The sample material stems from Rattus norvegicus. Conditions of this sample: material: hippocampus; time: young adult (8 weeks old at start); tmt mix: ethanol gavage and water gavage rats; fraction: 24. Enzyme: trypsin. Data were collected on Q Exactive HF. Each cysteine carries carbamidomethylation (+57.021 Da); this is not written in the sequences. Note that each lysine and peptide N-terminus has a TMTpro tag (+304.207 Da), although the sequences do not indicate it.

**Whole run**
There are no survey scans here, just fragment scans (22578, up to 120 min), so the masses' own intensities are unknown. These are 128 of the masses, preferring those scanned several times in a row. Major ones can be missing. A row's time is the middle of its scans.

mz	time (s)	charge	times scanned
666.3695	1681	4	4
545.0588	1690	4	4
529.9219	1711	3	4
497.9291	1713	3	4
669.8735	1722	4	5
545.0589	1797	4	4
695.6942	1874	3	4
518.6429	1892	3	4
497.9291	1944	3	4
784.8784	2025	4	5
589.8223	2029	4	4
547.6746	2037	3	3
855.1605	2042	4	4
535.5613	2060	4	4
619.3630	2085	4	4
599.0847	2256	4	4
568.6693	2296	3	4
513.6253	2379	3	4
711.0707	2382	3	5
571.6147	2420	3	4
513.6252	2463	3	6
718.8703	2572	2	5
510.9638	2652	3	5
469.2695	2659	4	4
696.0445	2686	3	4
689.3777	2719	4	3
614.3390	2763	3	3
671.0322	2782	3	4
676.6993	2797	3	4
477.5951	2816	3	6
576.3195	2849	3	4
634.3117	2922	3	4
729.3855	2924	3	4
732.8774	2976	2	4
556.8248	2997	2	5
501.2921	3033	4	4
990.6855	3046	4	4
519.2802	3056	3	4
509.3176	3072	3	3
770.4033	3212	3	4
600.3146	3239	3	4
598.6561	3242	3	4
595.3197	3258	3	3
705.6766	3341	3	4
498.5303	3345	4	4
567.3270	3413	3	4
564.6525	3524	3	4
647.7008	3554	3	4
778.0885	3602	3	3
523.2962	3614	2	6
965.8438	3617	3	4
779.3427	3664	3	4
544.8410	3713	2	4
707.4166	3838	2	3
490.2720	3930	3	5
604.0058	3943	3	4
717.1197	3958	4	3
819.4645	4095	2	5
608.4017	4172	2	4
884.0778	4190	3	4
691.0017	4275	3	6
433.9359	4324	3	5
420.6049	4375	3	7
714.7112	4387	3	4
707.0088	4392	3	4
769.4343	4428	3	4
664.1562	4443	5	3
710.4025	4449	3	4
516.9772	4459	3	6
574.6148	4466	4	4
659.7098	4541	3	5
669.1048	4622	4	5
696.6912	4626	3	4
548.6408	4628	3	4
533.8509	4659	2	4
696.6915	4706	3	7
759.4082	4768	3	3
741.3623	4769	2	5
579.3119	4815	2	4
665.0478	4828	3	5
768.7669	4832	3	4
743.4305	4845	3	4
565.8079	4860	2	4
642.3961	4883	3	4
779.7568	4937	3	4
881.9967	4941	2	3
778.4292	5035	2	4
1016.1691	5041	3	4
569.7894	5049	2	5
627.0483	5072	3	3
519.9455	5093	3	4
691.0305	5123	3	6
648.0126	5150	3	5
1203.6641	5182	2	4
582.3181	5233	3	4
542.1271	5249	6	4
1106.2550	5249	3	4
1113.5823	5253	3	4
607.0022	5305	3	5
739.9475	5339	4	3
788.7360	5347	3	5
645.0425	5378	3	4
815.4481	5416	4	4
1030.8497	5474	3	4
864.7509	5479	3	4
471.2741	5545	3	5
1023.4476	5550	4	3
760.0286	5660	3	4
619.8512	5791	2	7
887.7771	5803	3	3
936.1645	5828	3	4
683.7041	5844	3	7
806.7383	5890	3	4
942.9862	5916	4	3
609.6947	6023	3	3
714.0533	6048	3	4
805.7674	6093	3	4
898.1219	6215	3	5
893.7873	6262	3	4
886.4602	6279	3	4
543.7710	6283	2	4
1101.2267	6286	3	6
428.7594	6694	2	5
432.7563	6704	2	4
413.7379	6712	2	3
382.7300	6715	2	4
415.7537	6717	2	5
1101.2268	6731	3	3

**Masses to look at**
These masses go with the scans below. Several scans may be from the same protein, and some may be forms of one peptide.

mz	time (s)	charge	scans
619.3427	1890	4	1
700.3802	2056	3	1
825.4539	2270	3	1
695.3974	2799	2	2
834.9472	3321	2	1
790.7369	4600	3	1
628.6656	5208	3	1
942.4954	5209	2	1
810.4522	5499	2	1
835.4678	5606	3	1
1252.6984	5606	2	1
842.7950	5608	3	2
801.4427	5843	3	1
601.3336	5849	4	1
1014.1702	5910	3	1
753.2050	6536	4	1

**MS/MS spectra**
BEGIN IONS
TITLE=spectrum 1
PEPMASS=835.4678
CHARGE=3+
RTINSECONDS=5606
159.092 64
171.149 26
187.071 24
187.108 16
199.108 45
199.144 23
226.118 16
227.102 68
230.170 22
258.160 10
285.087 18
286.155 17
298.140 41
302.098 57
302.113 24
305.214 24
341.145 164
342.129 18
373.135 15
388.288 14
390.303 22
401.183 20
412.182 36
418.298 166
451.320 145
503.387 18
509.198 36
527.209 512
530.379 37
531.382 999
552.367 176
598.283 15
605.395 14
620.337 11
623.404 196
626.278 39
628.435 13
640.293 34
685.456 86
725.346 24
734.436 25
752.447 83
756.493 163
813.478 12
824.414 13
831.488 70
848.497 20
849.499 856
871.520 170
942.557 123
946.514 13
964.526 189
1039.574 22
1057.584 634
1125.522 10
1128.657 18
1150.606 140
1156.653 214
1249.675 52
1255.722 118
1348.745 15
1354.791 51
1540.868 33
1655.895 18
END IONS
Ions assigned: 451.320 (y1); 552.367 (y2); 623.404 (y3); 752.447 (y4); 849.499 (y5); 964.526 (y6); 1150.606 (y7); 1249.675 (y8); 1348.745 (y9); 418.298 (b1); 531.382 (b2); 628.435 (b3); 685.456 (b4); 756.493 (b5); 871.520 (b6); 942.557 (b7); 1057.584 (b8); 1156.653 (b9); 1255.722 (b10); 1354.791 (b11); 1540.868 (b12); 1655.895 (b13); 605.395 (y3-H2O); 734.436 (y4-H2O); 831.488 (y5-H2O); 946.514 (y6-H2O); 1039.574 (b8-H2O); 390.303 (a1); 503.387 (a2); 1128.657 (a9); 171.149 (internal-VV-CO); 187.071 (internal-AD); 199.108 (internal-PE-CO); 199.144 (internal-VV); 226.118 (internal-PGA); 227.102 (internal-PE); 258.160 (internal-VW-CO); 286.155 (internal-VW); 298.140 (internal-PEA); 302.098 (internal-DAD); 302.113 (internal-WD); 341.145 (internal-PGAD); 342.129 (internal-DPE); 373.135 (internal-ADAD); 401.183 (internal-VWD); 412.182 (internal-PGADA); 527.209 (internal-PGADAD); 159.092 (immonium W); 305.214 (whole tag)
Candidates: {"IIPGADADVVVWDPEATK": "almost certain, 99%"}
Source protein: Dihydropyrimidinase-related protein 5 (Dpysl5, Q9JHU0)

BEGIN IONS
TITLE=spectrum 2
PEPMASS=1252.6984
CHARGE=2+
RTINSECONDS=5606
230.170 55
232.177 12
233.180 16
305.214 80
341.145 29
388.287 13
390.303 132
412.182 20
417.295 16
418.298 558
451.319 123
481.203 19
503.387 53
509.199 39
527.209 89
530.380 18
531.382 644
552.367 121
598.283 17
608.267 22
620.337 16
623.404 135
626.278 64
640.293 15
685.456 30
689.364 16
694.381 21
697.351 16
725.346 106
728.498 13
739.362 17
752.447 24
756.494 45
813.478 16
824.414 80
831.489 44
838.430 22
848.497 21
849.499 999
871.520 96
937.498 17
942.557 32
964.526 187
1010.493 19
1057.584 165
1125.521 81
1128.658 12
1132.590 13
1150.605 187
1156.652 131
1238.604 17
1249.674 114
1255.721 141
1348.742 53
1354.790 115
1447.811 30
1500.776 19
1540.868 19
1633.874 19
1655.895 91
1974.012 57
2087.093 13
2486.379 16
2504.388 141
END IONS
The same neutral mass as scan 1, in a different charge state and at about the same time. Recurring here: that scan's y2, y3, y4, y5, y6, y7, y8 and y9.
Ions assigned: 451.319 (y1); 552.367 (y2); 623.404 (y3); 752.447 (y4); 849.499 (y5); 964.526 (y6); 1150.605 (y7); 1249.674 (y8); 1348.742 (y9); 1447.811 (y10); 1633.874 (y12); 1974.012 (y16); 2087.093 (y17); 418.298 (b1); 531.382 (b2); 685.456 (b4); 756.494 (b5); 871.520 (b6); 942.557 (b7); 1057.584 (b8); 1156.652 (b9); 1255.721 (b10); 1354.790 (b11); 1540.868 (b12); 1655.895 (b13); 831.489 (y5-H2O); 1132.590 (y7-H2O); 390.303 (a1); 503.387 (a2); 728.498 (a5); 1128.658 (a9); 2504.388 (precursor); 341.145 (internal-PGAD); 412.182 (internal-PGADA); 527.209 (internal-PGADAD); 305.214 (whole tag)
Candidates: {"IIPGADADVVVWDPEATK": "almost certain, 99%"}
Source protein: Dihydropyrimidinase-related protein 5 (Dpysl5, Q9JHU0)

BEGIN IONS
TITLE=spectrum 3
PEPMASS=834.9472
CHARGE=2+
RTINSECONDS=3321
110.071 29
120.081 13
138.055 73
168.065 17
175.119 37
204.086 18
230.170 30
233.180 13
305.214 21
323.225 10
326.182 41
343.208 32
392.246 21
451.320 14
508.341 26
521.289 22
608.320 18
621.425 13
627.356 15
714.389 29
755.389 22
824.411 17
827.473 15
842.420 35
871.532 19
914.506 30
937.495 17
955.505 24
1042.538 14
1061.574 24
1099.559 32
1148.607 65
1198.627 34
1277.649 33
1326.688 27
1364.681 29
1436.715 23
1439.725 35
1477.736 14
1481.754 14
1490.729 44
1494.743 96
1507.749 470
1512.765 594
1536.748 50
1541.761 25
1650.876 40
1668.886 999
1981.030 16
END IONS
Ions assigned: 175.119 (y1); 343.208 (y3); 627.356 (y6); 714.389 (y7); 827.473 (y8); 914.506 (y9); 1061.574 (y10); 1148.607 (y11); 1277.649 (y12); 392.246 (b1); 521.289 (b2); 608.320 (b3); 755.389 (b4); 842.420 (b5); 955.505 (b6); 1042.538 (b7); 1099.559 (b8); 1198.627 (b9); 1326.688 (b10); 326.182 (y3-NH3); 824.411 (b5-H2O); 937.495 (b6-H2O); 1477.736 (b12-NH3); 1668.886 (precursor); 120.081 (immonium F); 305.214 (whole tag)
Candidates: {"SESFSISGVQPAR": "almost certain, 99%"}
Source protein: non-specific serine/threonine protein kinase (Tnik, A0A0G2K490)

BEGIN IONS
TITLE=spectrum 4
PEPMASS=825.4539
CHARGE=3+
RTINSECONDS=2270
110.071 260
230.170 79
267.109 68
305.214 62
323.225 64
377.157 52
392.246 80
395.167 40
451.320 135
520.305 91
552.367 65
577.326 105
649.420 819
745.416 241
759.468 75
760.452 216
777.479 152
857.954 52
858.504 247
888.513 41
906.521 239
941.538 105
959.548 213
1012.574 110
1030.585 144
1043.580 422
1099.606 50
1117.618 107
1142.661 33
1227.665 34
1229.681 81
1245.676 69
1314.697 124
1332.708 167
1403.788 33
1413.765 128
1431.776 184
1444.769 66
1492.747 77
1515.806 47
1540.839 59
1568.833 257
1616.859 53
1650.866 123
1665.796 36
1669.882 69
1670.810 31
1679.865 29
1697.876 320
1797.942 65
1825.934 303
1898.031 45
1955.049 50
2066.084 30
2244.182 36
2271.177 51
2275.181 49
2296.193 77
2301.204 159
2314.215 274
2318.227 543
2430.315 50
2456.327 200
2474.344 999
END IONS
Ions assigned: 451.320 (y1); 552.367 (y2); 649.420 (y3); 777.479 (y4); 906.521 (y5); 1043.580 (y6); 1229.681 (y8); 1444.769 (y10); 1515.806 (y11); 1616.859 (y12); 1898.031 (y15); 1955.049 (y16); 392.246 (b1); 520.305 (b2); 577.326 (b3); 745.416 (b5); 858.504 (b6); 959.548 (b7); 1030.585 (b8); 1117.618 (b9); 1245.676 (b10); 1332.708 (b11); 1431.776 (b12); 1568.833 (b13); 1697.876 (b14); 1825.934 (b15); 759.468 (y4-H2O); 760.452 (y4-NH3); 888.513 (y5-H2O); 2066.084 (y17-NH3); 941.538 (b7-H2O); 1012.574 (b8-H2O); 1099.606 (b9-H2O); 1227.665 (b10-H2O); 1314.697 (b11-H2O); 1413.765 (b12-H2O); 1679.865 (b14-H2O); 1403.788 (a12); 1540.839 (a13); 1669.882 (a14); 1797.942 (a15); 2474.344 (precursor); 267.109 (internal-HE); 377.157 (internal-HEQ-H2O); 395.167 (internal-HEQ); 110.071 (immonium H); 305.214 (whole tag)
Candidates: {"SQGPALTASQSVHEQPTK": "almost certain, 99%"}
Source protein: non-specific serine/threonine protein kinase (Tnik, A0A0G2K490)

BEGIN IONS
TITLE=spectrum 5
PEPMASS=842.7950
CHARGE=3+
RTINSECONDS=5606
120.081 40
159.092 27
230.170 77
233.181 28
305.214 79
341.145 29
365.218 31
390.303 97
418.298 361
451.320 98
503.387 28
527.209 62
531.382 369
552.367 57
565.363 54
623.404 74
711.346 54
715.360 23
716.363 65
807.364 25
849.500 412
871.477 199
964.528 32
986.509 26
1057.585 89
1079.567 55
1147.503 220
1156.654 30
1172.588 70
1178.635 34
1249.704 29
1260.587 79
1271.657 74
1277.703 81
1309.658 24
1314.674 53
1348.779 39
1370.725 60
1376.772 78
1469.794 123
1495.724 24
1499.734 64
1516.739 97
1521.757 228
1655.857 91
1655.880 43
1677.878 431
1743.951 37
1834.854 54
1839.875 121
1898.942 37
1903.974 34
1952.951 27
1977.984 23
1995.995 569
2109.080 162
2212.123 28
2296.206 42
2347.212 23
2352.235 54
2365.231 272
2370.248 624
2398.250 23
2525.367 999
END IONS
Ions assigned: no ion series assigned
Candidates: no reliable match

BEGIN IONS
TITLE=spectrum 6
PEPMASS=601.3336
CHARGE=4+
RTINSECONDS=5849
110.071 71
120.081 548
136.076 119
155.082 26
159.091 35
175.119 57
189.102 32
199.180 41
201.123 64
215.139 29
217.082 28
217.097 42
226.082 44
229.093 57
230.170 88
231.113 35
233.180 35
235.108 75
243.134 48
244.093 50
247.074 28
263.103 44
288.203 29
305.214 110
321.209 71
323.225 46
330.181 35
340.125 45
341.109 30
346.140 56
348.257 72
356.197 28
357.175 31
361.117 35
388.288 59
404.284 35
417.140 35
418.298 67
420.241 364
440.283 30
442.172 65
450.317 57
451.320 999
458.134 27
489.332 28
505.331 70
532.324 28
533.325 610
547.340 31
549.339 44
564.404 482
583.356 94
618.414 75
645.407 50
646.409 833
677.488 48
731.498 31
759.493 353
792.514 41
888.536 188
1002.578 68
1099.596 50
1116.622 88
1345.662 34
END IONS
Ions assigned: 451.320 (y1); 564.404 (y2); 677.488 (y3); 792.514 (y4); 420.241 (b1); 533.325 (b2); 646.409 (b3); 759.493 (b4); 888.536 (b5); 1002.578 (b6); 1116.622 (b7); 1099.596 (b7-NH3); 1345.662 (b9-NH3); 505.331 (a2); 618.414 (a3); 731.498 (a4); 215.139 (internal-LE-CO); 217.082 (internal-TD); 226.082 (internal-EN-H2O); 229.093 (internal-NN); 235.108 (internal-DF-CO); 243.134 (internal-LE); 244.093 (internal-EN); 247.074 (internal-MD); 263.103 (internal-DF); 357.175 (internal-LEN); 361.117 (internal-NMD); 120.081 (immonium F); 305.214 (whole tag)
Candidates: {"DIILENNMDFTDIIK": "almost certain, 99%"}
Source protein: Small G protein signaling modulator 1 (Sgsm1, A0A8I6A6E1)

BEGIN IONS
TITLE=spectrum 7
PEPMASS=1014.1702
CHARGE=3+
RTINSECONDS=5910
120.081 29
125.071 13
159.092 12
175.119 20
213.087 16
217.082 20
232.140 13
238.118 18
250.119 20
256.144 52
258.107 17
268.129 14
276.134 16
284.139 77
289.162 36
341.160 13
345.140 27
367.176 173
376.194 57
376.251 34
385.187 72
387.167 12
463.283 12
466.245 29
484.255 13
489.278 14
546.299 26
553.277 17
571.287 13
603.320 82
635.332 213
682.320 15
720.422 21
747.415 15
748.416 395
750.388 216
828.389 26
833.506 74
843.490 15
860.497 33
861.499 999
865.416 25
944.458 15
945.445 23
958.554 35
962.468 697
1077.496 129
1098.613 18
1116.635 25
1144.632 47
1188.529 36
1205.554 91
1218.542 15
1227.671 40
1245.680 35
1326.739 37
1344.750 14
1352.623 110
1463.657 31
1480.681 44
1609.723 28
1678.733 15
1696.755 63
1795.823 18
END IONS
Ions assigned: 175.119 (y1); 232.140 (y2); 289.162 (y3); 376.194 (y4); 489.278 (y5); 546.299 (y6); 603.320 (y7); 750.388 (y8); 865.416 (y9); 962.468 (y10); 1077.496 (y11); 1205.554 (y12); 1352.623 (y13); 1480.681 (y14); 1609.723 (y15); 1696.755 (y16); 1795.823 (y17); 376.251 (b1); 463.283 (b2); 635.332 (b4); 748.416 (b5); 861.499 (b6); 958.554 (b7); 1144.632 (b8); 1245.680 (b9); 1344.750 (b10); 944.458 (y10-H2O); 945.445 (y10-NH3); 1188.529 (y12-NH3); 1463.657 (y14-NH3); 1678.733 (y16-H2O); 843.490 (b6-H2O); 1227.671 (b9-H2O); 1326.739 (b10-H2O); 720.422 (a5); 833.506 (a6); 1116.635 (a8); 213.087 (internal-DP); 217.082 (internal-SE); 256.144 (internal-PW-CO); 258.107 (internal-EQ); 276.134 (internal-QF); 284.139 (internal-PW); 345.140 (internal-SEQ); 367.176 (internal-PWT-H2O); 385.187 (internal-PWT); 484.255 (internal-PWTV); 571.287 (internal-PWTVS); 120.081 (immonium F); 159.092 (immonium W)
Candidates: {"ASGDLLPWTVSEQFQDPDFGGLSGGR": "almost certain, 99%"}
Source protein: RNA cytidine acetyltransferase (Nat10, A6HNS0)

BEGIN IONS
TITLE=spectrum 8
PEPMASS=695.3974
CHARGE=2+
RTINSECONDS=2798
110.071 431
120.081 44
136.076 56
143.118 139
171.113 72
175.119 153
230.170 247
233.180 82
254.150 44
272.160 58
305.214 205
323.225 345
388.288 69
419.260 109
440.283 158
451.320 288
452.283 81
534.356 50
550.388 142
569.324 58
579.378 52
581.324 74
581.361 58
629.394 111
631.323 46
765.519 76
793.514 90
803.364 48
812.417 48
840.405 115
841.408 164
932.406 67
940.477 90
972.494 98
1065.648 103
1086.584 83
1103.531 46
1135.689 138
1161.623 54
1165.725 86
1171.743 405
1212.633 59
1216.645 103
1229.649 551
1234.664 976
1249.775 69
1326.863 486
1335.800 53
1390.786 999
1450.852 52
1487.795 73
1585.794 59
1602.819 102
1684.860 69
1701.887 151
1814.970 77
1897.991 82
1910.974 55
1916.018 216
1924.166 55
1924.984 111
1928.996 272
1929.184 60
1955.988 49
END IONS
Ions assigned: 451.320 (y1); 550.388 (y2); 452.283 (b1); 581.324 (b2); 840.405 (b5); 120.081 (immonium F); 305.214 (whole tag)
Candidates: {"FESGDVK": "highly likely, 90%"}
Source protein: COMM domain containing 4 (Commd4, A0A8I5ZSV2)

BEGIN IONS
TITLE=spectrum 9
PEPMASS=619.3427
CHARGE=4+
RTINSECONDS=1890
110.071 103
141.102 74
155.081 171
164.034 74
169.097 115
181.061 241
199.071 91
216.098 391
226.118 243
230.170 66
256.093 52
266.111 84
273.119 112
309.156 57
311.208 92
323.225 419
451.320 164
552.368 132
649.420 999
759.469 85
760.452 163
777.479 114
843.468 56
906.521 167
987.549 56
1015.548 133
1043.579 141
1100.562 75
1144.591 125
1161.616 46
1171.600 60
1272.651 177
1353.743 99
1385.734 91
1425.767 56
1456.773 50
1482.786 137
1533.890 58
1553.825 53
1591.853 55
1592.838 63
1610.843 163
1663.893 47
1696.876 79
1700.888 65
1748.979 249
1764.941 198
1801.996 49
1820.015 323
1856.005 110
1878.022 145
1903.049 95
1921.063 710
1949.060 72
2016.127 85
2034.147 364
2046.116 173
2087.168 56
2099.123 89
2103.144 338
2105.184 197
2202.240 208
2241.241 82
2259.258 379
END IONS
The same neutral mass as scan 4, in a different charge state, but 6 min earlier. Recurring here: that scan's y1, y2, y3, y4, y5 and y6.
Ions assigned: 451.320 (y1); 552.368 (y2); 649.420 (y3); 777.479 (y4); 906.521 (y5); 1043.579 (y6); 759.469 (y4-H2O); 760.452 (y4-NH3); 226.118 (internal-GPA); 110.071 (immonium H)
Candidates: {"SQGPALTASQSVHEQPTK": "highly likely, 90%"}
Source protein: non-specific serine/threonine protein kinase (Tnik, A0A0G2K490)

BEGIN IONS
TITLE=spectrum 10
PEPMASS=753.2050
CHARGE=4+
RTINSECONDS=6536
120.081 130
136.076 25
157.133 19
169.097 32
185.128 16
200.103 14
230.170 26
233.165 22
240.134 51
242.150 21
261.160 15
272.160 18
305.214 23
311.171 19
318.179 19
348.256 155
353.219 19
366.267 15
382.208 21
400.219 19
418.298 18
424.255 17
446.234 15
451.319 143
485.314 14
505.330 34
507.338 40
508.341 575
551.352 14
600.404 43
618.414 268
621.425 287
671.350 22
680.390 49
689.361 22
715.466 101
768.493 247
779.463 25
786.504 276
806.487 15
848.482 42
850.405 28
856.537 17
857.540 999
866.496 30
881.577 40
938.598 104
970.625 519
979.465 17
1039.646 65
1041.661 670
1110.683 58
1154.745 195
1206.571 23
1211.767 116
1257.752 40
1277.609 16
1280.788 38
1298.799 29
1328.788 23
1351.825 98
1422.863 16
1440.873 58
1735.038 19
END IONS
Ions assigned: 451.319 (y1); 508.341 (y2); 621.425 (y3); 768.493 (y4); 881.577 (y5); 938.598 (y6); 1039.646 (y7); 1110.683 (y8); 1257.752 (y9); 1328.788 (y10); 418.298 (b1); 505.330 (b2); 618.414 (b3); 715.466 (b4); 786.504 (b5); 857.540 (b6); 970.625 (b7); 1041.661 (b8); 1154.745 (b9); 1211.767 (b10); 1298.799 (b11); 1440.873 (b13); 600.404 (b3-H2O); 1280.788 (b11-H2O); 1351.825 (b12-H2O); 1422.863 (b13-H2O); 1735.038 (b17-H2O); 157.133 (internal-AL-CO); 169.097 (internal-PA); 185.128 (internal-AL); 200.103 (internal-GAA); 233.165 (internal-LF-CO); 240.134 (internal-PAA); 242.150 (internal-ALG); 261.160 (internal-LF); 272.160 (internal-TGL); 318.179 (internal-GLF); 353.219 (internal-IPAA); 424.255 (internal-PAALA); 120.081 (immonium F); 305.214 (whole tag)
Candidates: {"LSIPAALALGSAALGAAFATGLFLGK": "almost certain, 99%"}
Source protein: Catechol-O-methyltransferase domain containing 1 (Predicted), isoform CRA_b (Comtd1_predicted, A6KKT6)

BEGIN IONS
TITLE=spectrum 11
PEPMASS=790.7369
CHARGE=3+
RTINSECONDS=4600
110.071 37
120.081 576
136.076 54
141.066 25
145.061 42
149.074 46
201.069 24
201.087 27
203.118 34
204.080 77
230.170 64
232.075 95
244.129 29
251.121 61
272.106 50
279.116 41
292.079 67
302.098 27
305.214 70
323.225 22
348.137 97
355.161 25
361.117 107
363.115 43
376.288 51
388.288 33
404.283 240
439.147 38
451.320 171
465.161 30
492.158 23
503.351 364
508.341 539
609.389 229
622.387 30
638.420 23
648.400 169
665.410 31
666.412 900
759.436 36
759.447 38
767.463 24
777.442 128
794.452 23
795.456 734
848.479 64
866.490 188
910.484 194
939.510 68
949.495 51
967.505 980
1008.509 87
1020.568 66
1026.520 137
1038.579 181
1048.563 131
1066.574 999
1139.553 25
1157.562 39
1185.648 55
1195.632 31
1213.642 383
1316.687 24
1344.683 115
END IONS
Ions assigned: 451.320 (y1); 508.341 (y2); 609.389 (y3); 866.490 (y6); 1026.520 (y7); 1157.562 (y8); 404.283 (b1); 503.351 (b2); 666.412 (b3); 795.456 (b4); 910.484 (b5); 967.505 (b6); 1066.574 (b7); 1213.642 (b8); 1344.683 (b9); 848.479 (y6-H2O); 1008.509 (y7-H2O); 1139.553 (y8-H2O); 648.400 (b3-H2O); 777.442 (b4-H2O); 949.495 (b6-H2O); 1048.563 (b7-H2O); 1195.632 (b8-H2O); 376.288 (a1); 638.420 (a3); 767.463 (a4); 939.510 (a6); 1038.579 (a7); 1185.648 (a8); 1316.687 (a9); 201.087 (internal-AE); 204.080 (internal-CA-CO); 232.075 (internal-CA); 251.121 (internal-FM-CO); 279.116 (internal-FM); 292.079 (internal-MC); 302.098 (internal-EN(deam)G); 361.117 (internal-CAE); 363.115 (internal-MCA); 439.147 (internal-FMC); 465.161 (internal-YEN(deam)G); 492.158 (internal-MCAE); 120.081 (immonium F); 136.076 (immonium Y); 305.214 (whole tag)
Candidates: {"VVYEN(deam)GVFMCAEGTGK": "almost certain, 98%"}
Source protein: Dihydropyrimidinase-related protein 5 (Dpysl5, Q9JHU0)

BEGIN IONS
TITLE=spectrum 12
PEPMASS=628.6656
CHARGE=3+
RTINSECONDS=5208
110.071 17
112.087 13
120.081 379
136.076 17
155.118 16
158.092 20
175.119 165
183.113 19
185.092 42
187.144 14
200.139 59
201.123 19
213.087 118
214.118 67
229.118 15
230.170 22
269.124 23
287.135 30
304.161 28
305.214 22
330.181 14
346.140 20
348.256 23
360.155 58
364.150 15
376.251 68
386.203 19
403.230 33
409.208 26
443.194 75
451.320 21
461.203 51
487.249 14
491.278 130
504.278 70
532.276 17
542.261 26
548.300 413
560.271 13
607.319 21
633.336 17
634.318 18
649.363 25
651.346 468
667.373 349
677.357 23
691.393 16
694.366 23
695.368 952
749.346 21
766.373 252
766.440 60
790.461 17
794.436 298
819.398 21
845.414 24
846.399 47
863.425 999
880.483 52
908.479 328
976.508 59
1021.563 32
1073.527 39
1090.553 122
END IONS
Ions assigned: 175.119 (y1); 304.161 (y2); 403.230 (y3); 504.278 (y4); 651.346 (y5); 766.373 (y6); 863.425 (y7); 976.508 (y8); 1090.553 (y9); 376.251 (b1); 491.278 (b2); 548.300 (b3); 695.368 (b4); 794.436 (b5); 908.479 (b6); 1021.563 (b7); 158.092 (y1-NH3); 287.135 (y2-NH3); 386.203 (y3-NH3); 487.249 (y4-NH3); 633.336 (y5-H2O); 634.318 (y5-NH3); 749.346 (y6-NH3); 845.414 (y7-H2O); 846.399 (y7-NH3); 1073.527 (y9-NH3); 677.357 (b4-H2O); 348.256 (a1); 667.373 (a4); 766.440 (a5); 880.483 (a6); 183.113 (internal-TV-H2O); 185.092 (internal-PD-CO); 201.123 (internal-TV); 213.087 (internal-PD); 214.118 (internal-VN); 229.118 (internal-VE); 346.140 (internal-DFT-H2O); 360.155 (internal-PDF); 364.150 (internal-DFT); 461.203 (internal-PDFT); 560.271 (internal-PDFTV); 112.087 (immonium R-NH3); 120.081 (immonium F); 305.214 (whole tag)
Candidates: {"ADGFVNLPDFTVER": "almost certain, 99%"}
Source protein: Interactor protein for cytohesin exchange factors 1 (Ipcef1, Q80VL0)

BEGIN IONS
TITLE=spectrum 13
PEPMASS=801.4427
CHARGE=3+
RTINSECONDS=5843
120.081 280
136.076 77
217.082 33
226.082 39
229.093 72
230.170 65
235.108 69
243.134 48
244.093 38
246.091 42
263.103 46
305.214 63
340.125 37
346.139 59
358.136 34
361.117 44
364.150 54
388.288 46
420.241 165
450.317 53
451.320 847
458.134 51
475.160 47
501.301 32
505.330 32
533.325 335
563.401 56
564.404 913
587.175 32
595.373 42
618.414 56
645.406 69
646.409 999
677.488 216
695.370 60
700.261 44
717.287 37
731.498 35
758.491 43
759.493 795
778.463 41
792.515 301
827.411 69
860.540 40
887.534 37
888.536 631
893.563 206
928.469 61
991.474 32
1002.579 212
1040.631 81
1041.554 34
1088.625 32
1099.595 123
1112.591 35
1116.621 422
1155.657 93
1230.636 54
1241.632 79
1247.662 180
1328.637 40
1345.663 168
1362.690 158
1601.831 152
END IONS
Same neutral mass as scan 6, at another charge and at about the same time. The peaks in common include that scan's b4, b5, b6, b7, y1, y2, y3 and y4.
Ions assigned: 451.320 (y1); 564.404 (y2); 677.488 (y3); 792.515 (y4); 893.563 (y5); 1040.631 (y6); 1155.657 (y7); 420.241 (b1); 533.325 (b2); 646.409 (b3); 759.493 (b4); 888.536 (b5); 1002.579 (b6); 1116.621 (b7); 1247.662 (b8); 1362.690 (b9); 1099.595 (b7-NH3); 1230.636 (b8-NH3); 1345.663 (b9-NH3); 505.330 (a2); 618.414 (a3); 731.498 (a4); 860.540 (a5); 1088.625 (a7); 217.082 (internal-TD); 226.082 (internal-EN-H2O); 229.093 (internal-NN); 235.108 (internal-DF-CO); 243.134 (internal-LE); 244.093 (internal-EN); 246.091 (internal-NM); 263.103 (internal-DF); 340.125 (internal-ENN-H2O); 346.139 (internal-DFT-H2O); 358.136 (internal-ENN); 361.117 (internal-NMD); 364.150 (internal-DFT); 475.160 (internal-NNMD); 120.081 (immonium F); 305.214 (whole tag)
Candidates: {"DIILENNMDFTDIIK": "almost certain, 99%"}
Source protein: Small G protein signaling modulator 1 (Sgsm1, A0A8I6A6E1)

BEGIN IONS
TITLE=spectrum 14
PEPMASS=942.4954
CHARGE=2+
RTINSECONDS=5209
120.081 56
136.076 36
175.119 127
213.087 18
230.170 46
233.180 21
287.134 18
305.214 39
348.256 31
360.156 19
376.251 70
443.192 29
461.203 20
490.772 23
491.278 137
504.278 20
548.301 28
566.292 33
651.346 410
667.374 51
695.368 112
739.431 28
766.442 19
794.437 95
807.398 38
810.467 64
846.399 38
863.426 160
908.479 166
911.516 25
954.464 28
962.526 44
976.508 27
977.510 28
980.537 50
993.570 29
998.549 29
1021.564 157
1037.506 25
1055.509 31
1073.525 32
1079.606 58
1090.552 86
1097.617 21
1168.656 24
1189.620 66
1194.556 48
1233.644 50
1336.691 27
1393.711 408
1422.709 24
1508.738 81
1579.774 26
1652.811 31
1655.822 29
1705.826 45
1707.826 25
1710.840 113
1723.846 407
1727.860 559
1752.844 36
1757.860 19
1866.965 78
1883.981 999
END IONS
Same neutral mass as scan 12, at another charge and at about the same time. The peaks in common include scan 12's b6, b7, y1, y4, y5, y7, y8 and y9.
Ions assigned: 175.119 (y1); 504.278 (y4); 651.346 (y5); 863.426 (y7); 976.508 (y8); 1090.552 (y9); 1189.620 (y10); 1336.691 (y11); 1393.711 (y12); 1508.738 (y13); 376.251 (b1); 491.278 (b2); 548.301 (b3); 695.368 (b4); 794.437 (b5); 908.479 (b6); 1021.564 (b7); 1233.644 (b9); 287.134 (y2-NH3); 846.399 (y7-NH3); 1073.525 (y9-NH3); 348.256 (a1); 667.374 (a4); 766.442 (a5); 993.570 (a7); 1883.981 (precursor); 213.087 (internal-PD); 360.156 (internal-PDF); 461.203 (internal-PDFT); 120.081 (immonium F); 305.214 (whole tag); 977.510 (y8+i)
Candidates: {"ADGFVNLPDFTVER": "almost certain, 99%"}
Source protein: Interactor protein for cytohesin exchange factors 1 (Ipcef1, Q80VL0)

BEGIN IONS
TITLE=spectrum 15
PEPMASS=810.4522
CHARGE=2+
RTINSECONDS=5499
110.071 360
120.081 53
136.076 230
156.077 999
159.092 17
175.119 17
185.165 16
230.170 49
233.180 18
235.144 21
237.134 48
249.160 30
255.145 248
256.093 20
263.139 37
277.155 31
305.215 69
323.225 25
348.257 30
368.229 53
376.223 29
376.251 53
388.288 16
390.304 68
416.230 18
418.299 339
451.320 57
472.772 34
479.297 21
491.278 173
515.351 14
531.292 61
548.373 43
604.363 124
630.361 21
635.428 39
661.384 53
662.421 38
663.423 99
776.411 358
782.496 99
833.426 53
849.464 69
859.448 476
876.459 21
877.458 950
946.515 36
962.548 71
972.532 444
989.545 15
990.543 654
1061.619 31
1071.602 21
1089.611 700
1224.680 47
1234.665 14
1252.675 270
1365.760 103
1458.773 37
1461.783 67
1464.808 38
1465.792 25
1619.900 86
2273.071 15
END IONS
Ions assigned: 156.077 (y1); 255.145 (y2); 368.229 (y3); 531.292 (y4); 630.361 (y5); 376.251 (b1); 491.278 (b2); 604.363 (b3); 661.384 (b4); 776.411 (b5); 877.458 (b6); 990.543 (b7); 1089.611 (b8); 1252.675 (b9); 1365.760 (b10); 237.134 (y2-H2O); 859.448 (b6-H2O); 972.532 (b7-H2O); 1071.602 (b8-H2O); 1234.665 (b9-H2O); 348.257 (a1); 849.464 (a6); 962.548 (a7); 1061.619 (a8); 1224.680 (a9); 1619.900 (precursor); 235.144 (internal-VY-CO); 249.160 (internal-YL-CO); 263.139 (internal-VY); 277.155 (internal-YL); 376.223 (internal-IVY); 110.071 (immonium H); 136.076 (immonium Y); 305.215 (whole tag)
Candidates: {"ADIGDTIVYLVH": "almost certain, 99%"}
Source protein: Leucine--tRNA ligase, cytoplasmic (Lars1, Q5PPJ6)

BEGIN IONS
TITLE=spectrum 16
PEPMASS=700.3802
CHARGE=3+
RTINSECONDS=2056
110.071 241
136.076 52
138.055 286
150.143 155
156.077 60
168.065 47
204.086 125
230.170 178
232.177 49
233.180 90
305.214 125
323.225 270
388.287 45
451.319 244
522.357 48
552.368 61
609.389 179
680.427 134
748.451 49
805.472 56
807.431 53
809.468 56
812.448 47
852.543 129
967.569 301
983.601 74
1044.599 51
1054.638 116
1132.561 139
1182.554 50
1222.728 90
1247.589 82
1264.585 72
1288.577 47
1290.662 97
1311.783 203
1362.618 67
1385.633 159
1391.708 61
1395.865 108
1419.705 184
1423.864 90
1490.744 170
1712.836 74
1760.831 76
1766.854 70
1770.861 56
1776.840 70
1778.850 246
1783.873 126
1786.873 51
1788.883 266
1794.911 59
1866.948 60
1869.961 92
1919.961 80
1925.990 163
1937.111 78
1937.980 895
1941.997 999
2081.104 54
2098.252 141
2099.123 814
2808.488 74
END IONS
Ions assigned: 451.319 (y1); 552.368 (y2); 609.389 (y3); 680.427 (y4); 809.468 (y5); 1132.561 (y7); 1247.589 (y8); 1362.618 (y9); 852.543 (b2); 967.569 (b3); 1290.662 (b5); 1419.705 (b6); 1490.744 (b7); 1391.708 (a6); 2099.123 (precursor); 136.076 (immonium Y); 305.214 (whole tag)
Candidates: {"KDDYCEAGTK": "almost certain, 99%"}
Source protein: Leucine-rich repeat transmembrane protein FLRT2 (Flrt2, D3ZTV3)

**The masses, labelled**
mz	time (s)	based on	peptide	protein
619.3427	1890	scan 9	SQGPALTASQSVHEQPTK	Tnik
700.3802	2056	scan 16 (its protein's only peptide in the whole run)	KDDYCEAGTK	Flrt2 (rests on one peptide)
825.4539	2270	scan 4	SQGPALTASQSVHEQPTK	Tnik
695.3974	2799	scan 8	FESGDVK	Commd4
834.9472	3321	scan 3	SESFSISGVQPAR	Tnik
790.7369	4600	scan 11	VVYEN(deam)GVFMCAEGTGK	Dpysl5
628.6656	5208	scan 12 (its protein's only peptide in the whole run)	ADGFVNLPDFTVER	Ipcef1 (rests on one peptide)
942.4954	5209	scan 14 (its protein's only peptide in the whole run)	ADGFVNLPDFTVER	Ipcef1 (rests on one peptide)
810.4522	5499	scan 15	ADIGDTIVYLVH	Lars1
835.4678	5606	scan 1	IIPGADADVVVWDPEATK	Dpysl5
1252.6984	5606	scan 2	IIPGADADVVVWDPEATK	Dpysl5
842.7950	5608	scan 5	unknown	-
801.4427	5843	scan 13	DIILENNMDFTDIIK	Sgsm1
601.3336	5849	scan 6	DIILENNMDFTDIIK	Sgsm1
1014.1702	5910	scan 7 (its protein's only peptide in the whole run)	ASGDLLPWTVSEQFQDPDFGGLSGGR	Nat10 (rests on one peptide)
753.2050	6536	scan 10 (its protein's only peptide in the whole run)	LSIPAALALGSAALGAAFATGLFLGK	Catechol-O-methyltransferase domain containing 1 (Predicted), isoform CRA_b (A6KKT6) (rests on one peptide)

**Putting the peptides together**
- Scans 1, 2 and 11: 2 peptides of Dihydropyrimidinase-related protein 5 (Dpysl5, Q9JHU0). These scans cover residues 394-411 and 445-460 of its 564 residues.
- Scans 3, 4 and 9: 2 peptides of non-specific serine/threonine protein kinase (Tnik, A0A0G2K490). These scans cover residues 568-580 and 600-617 of its 1360 residues.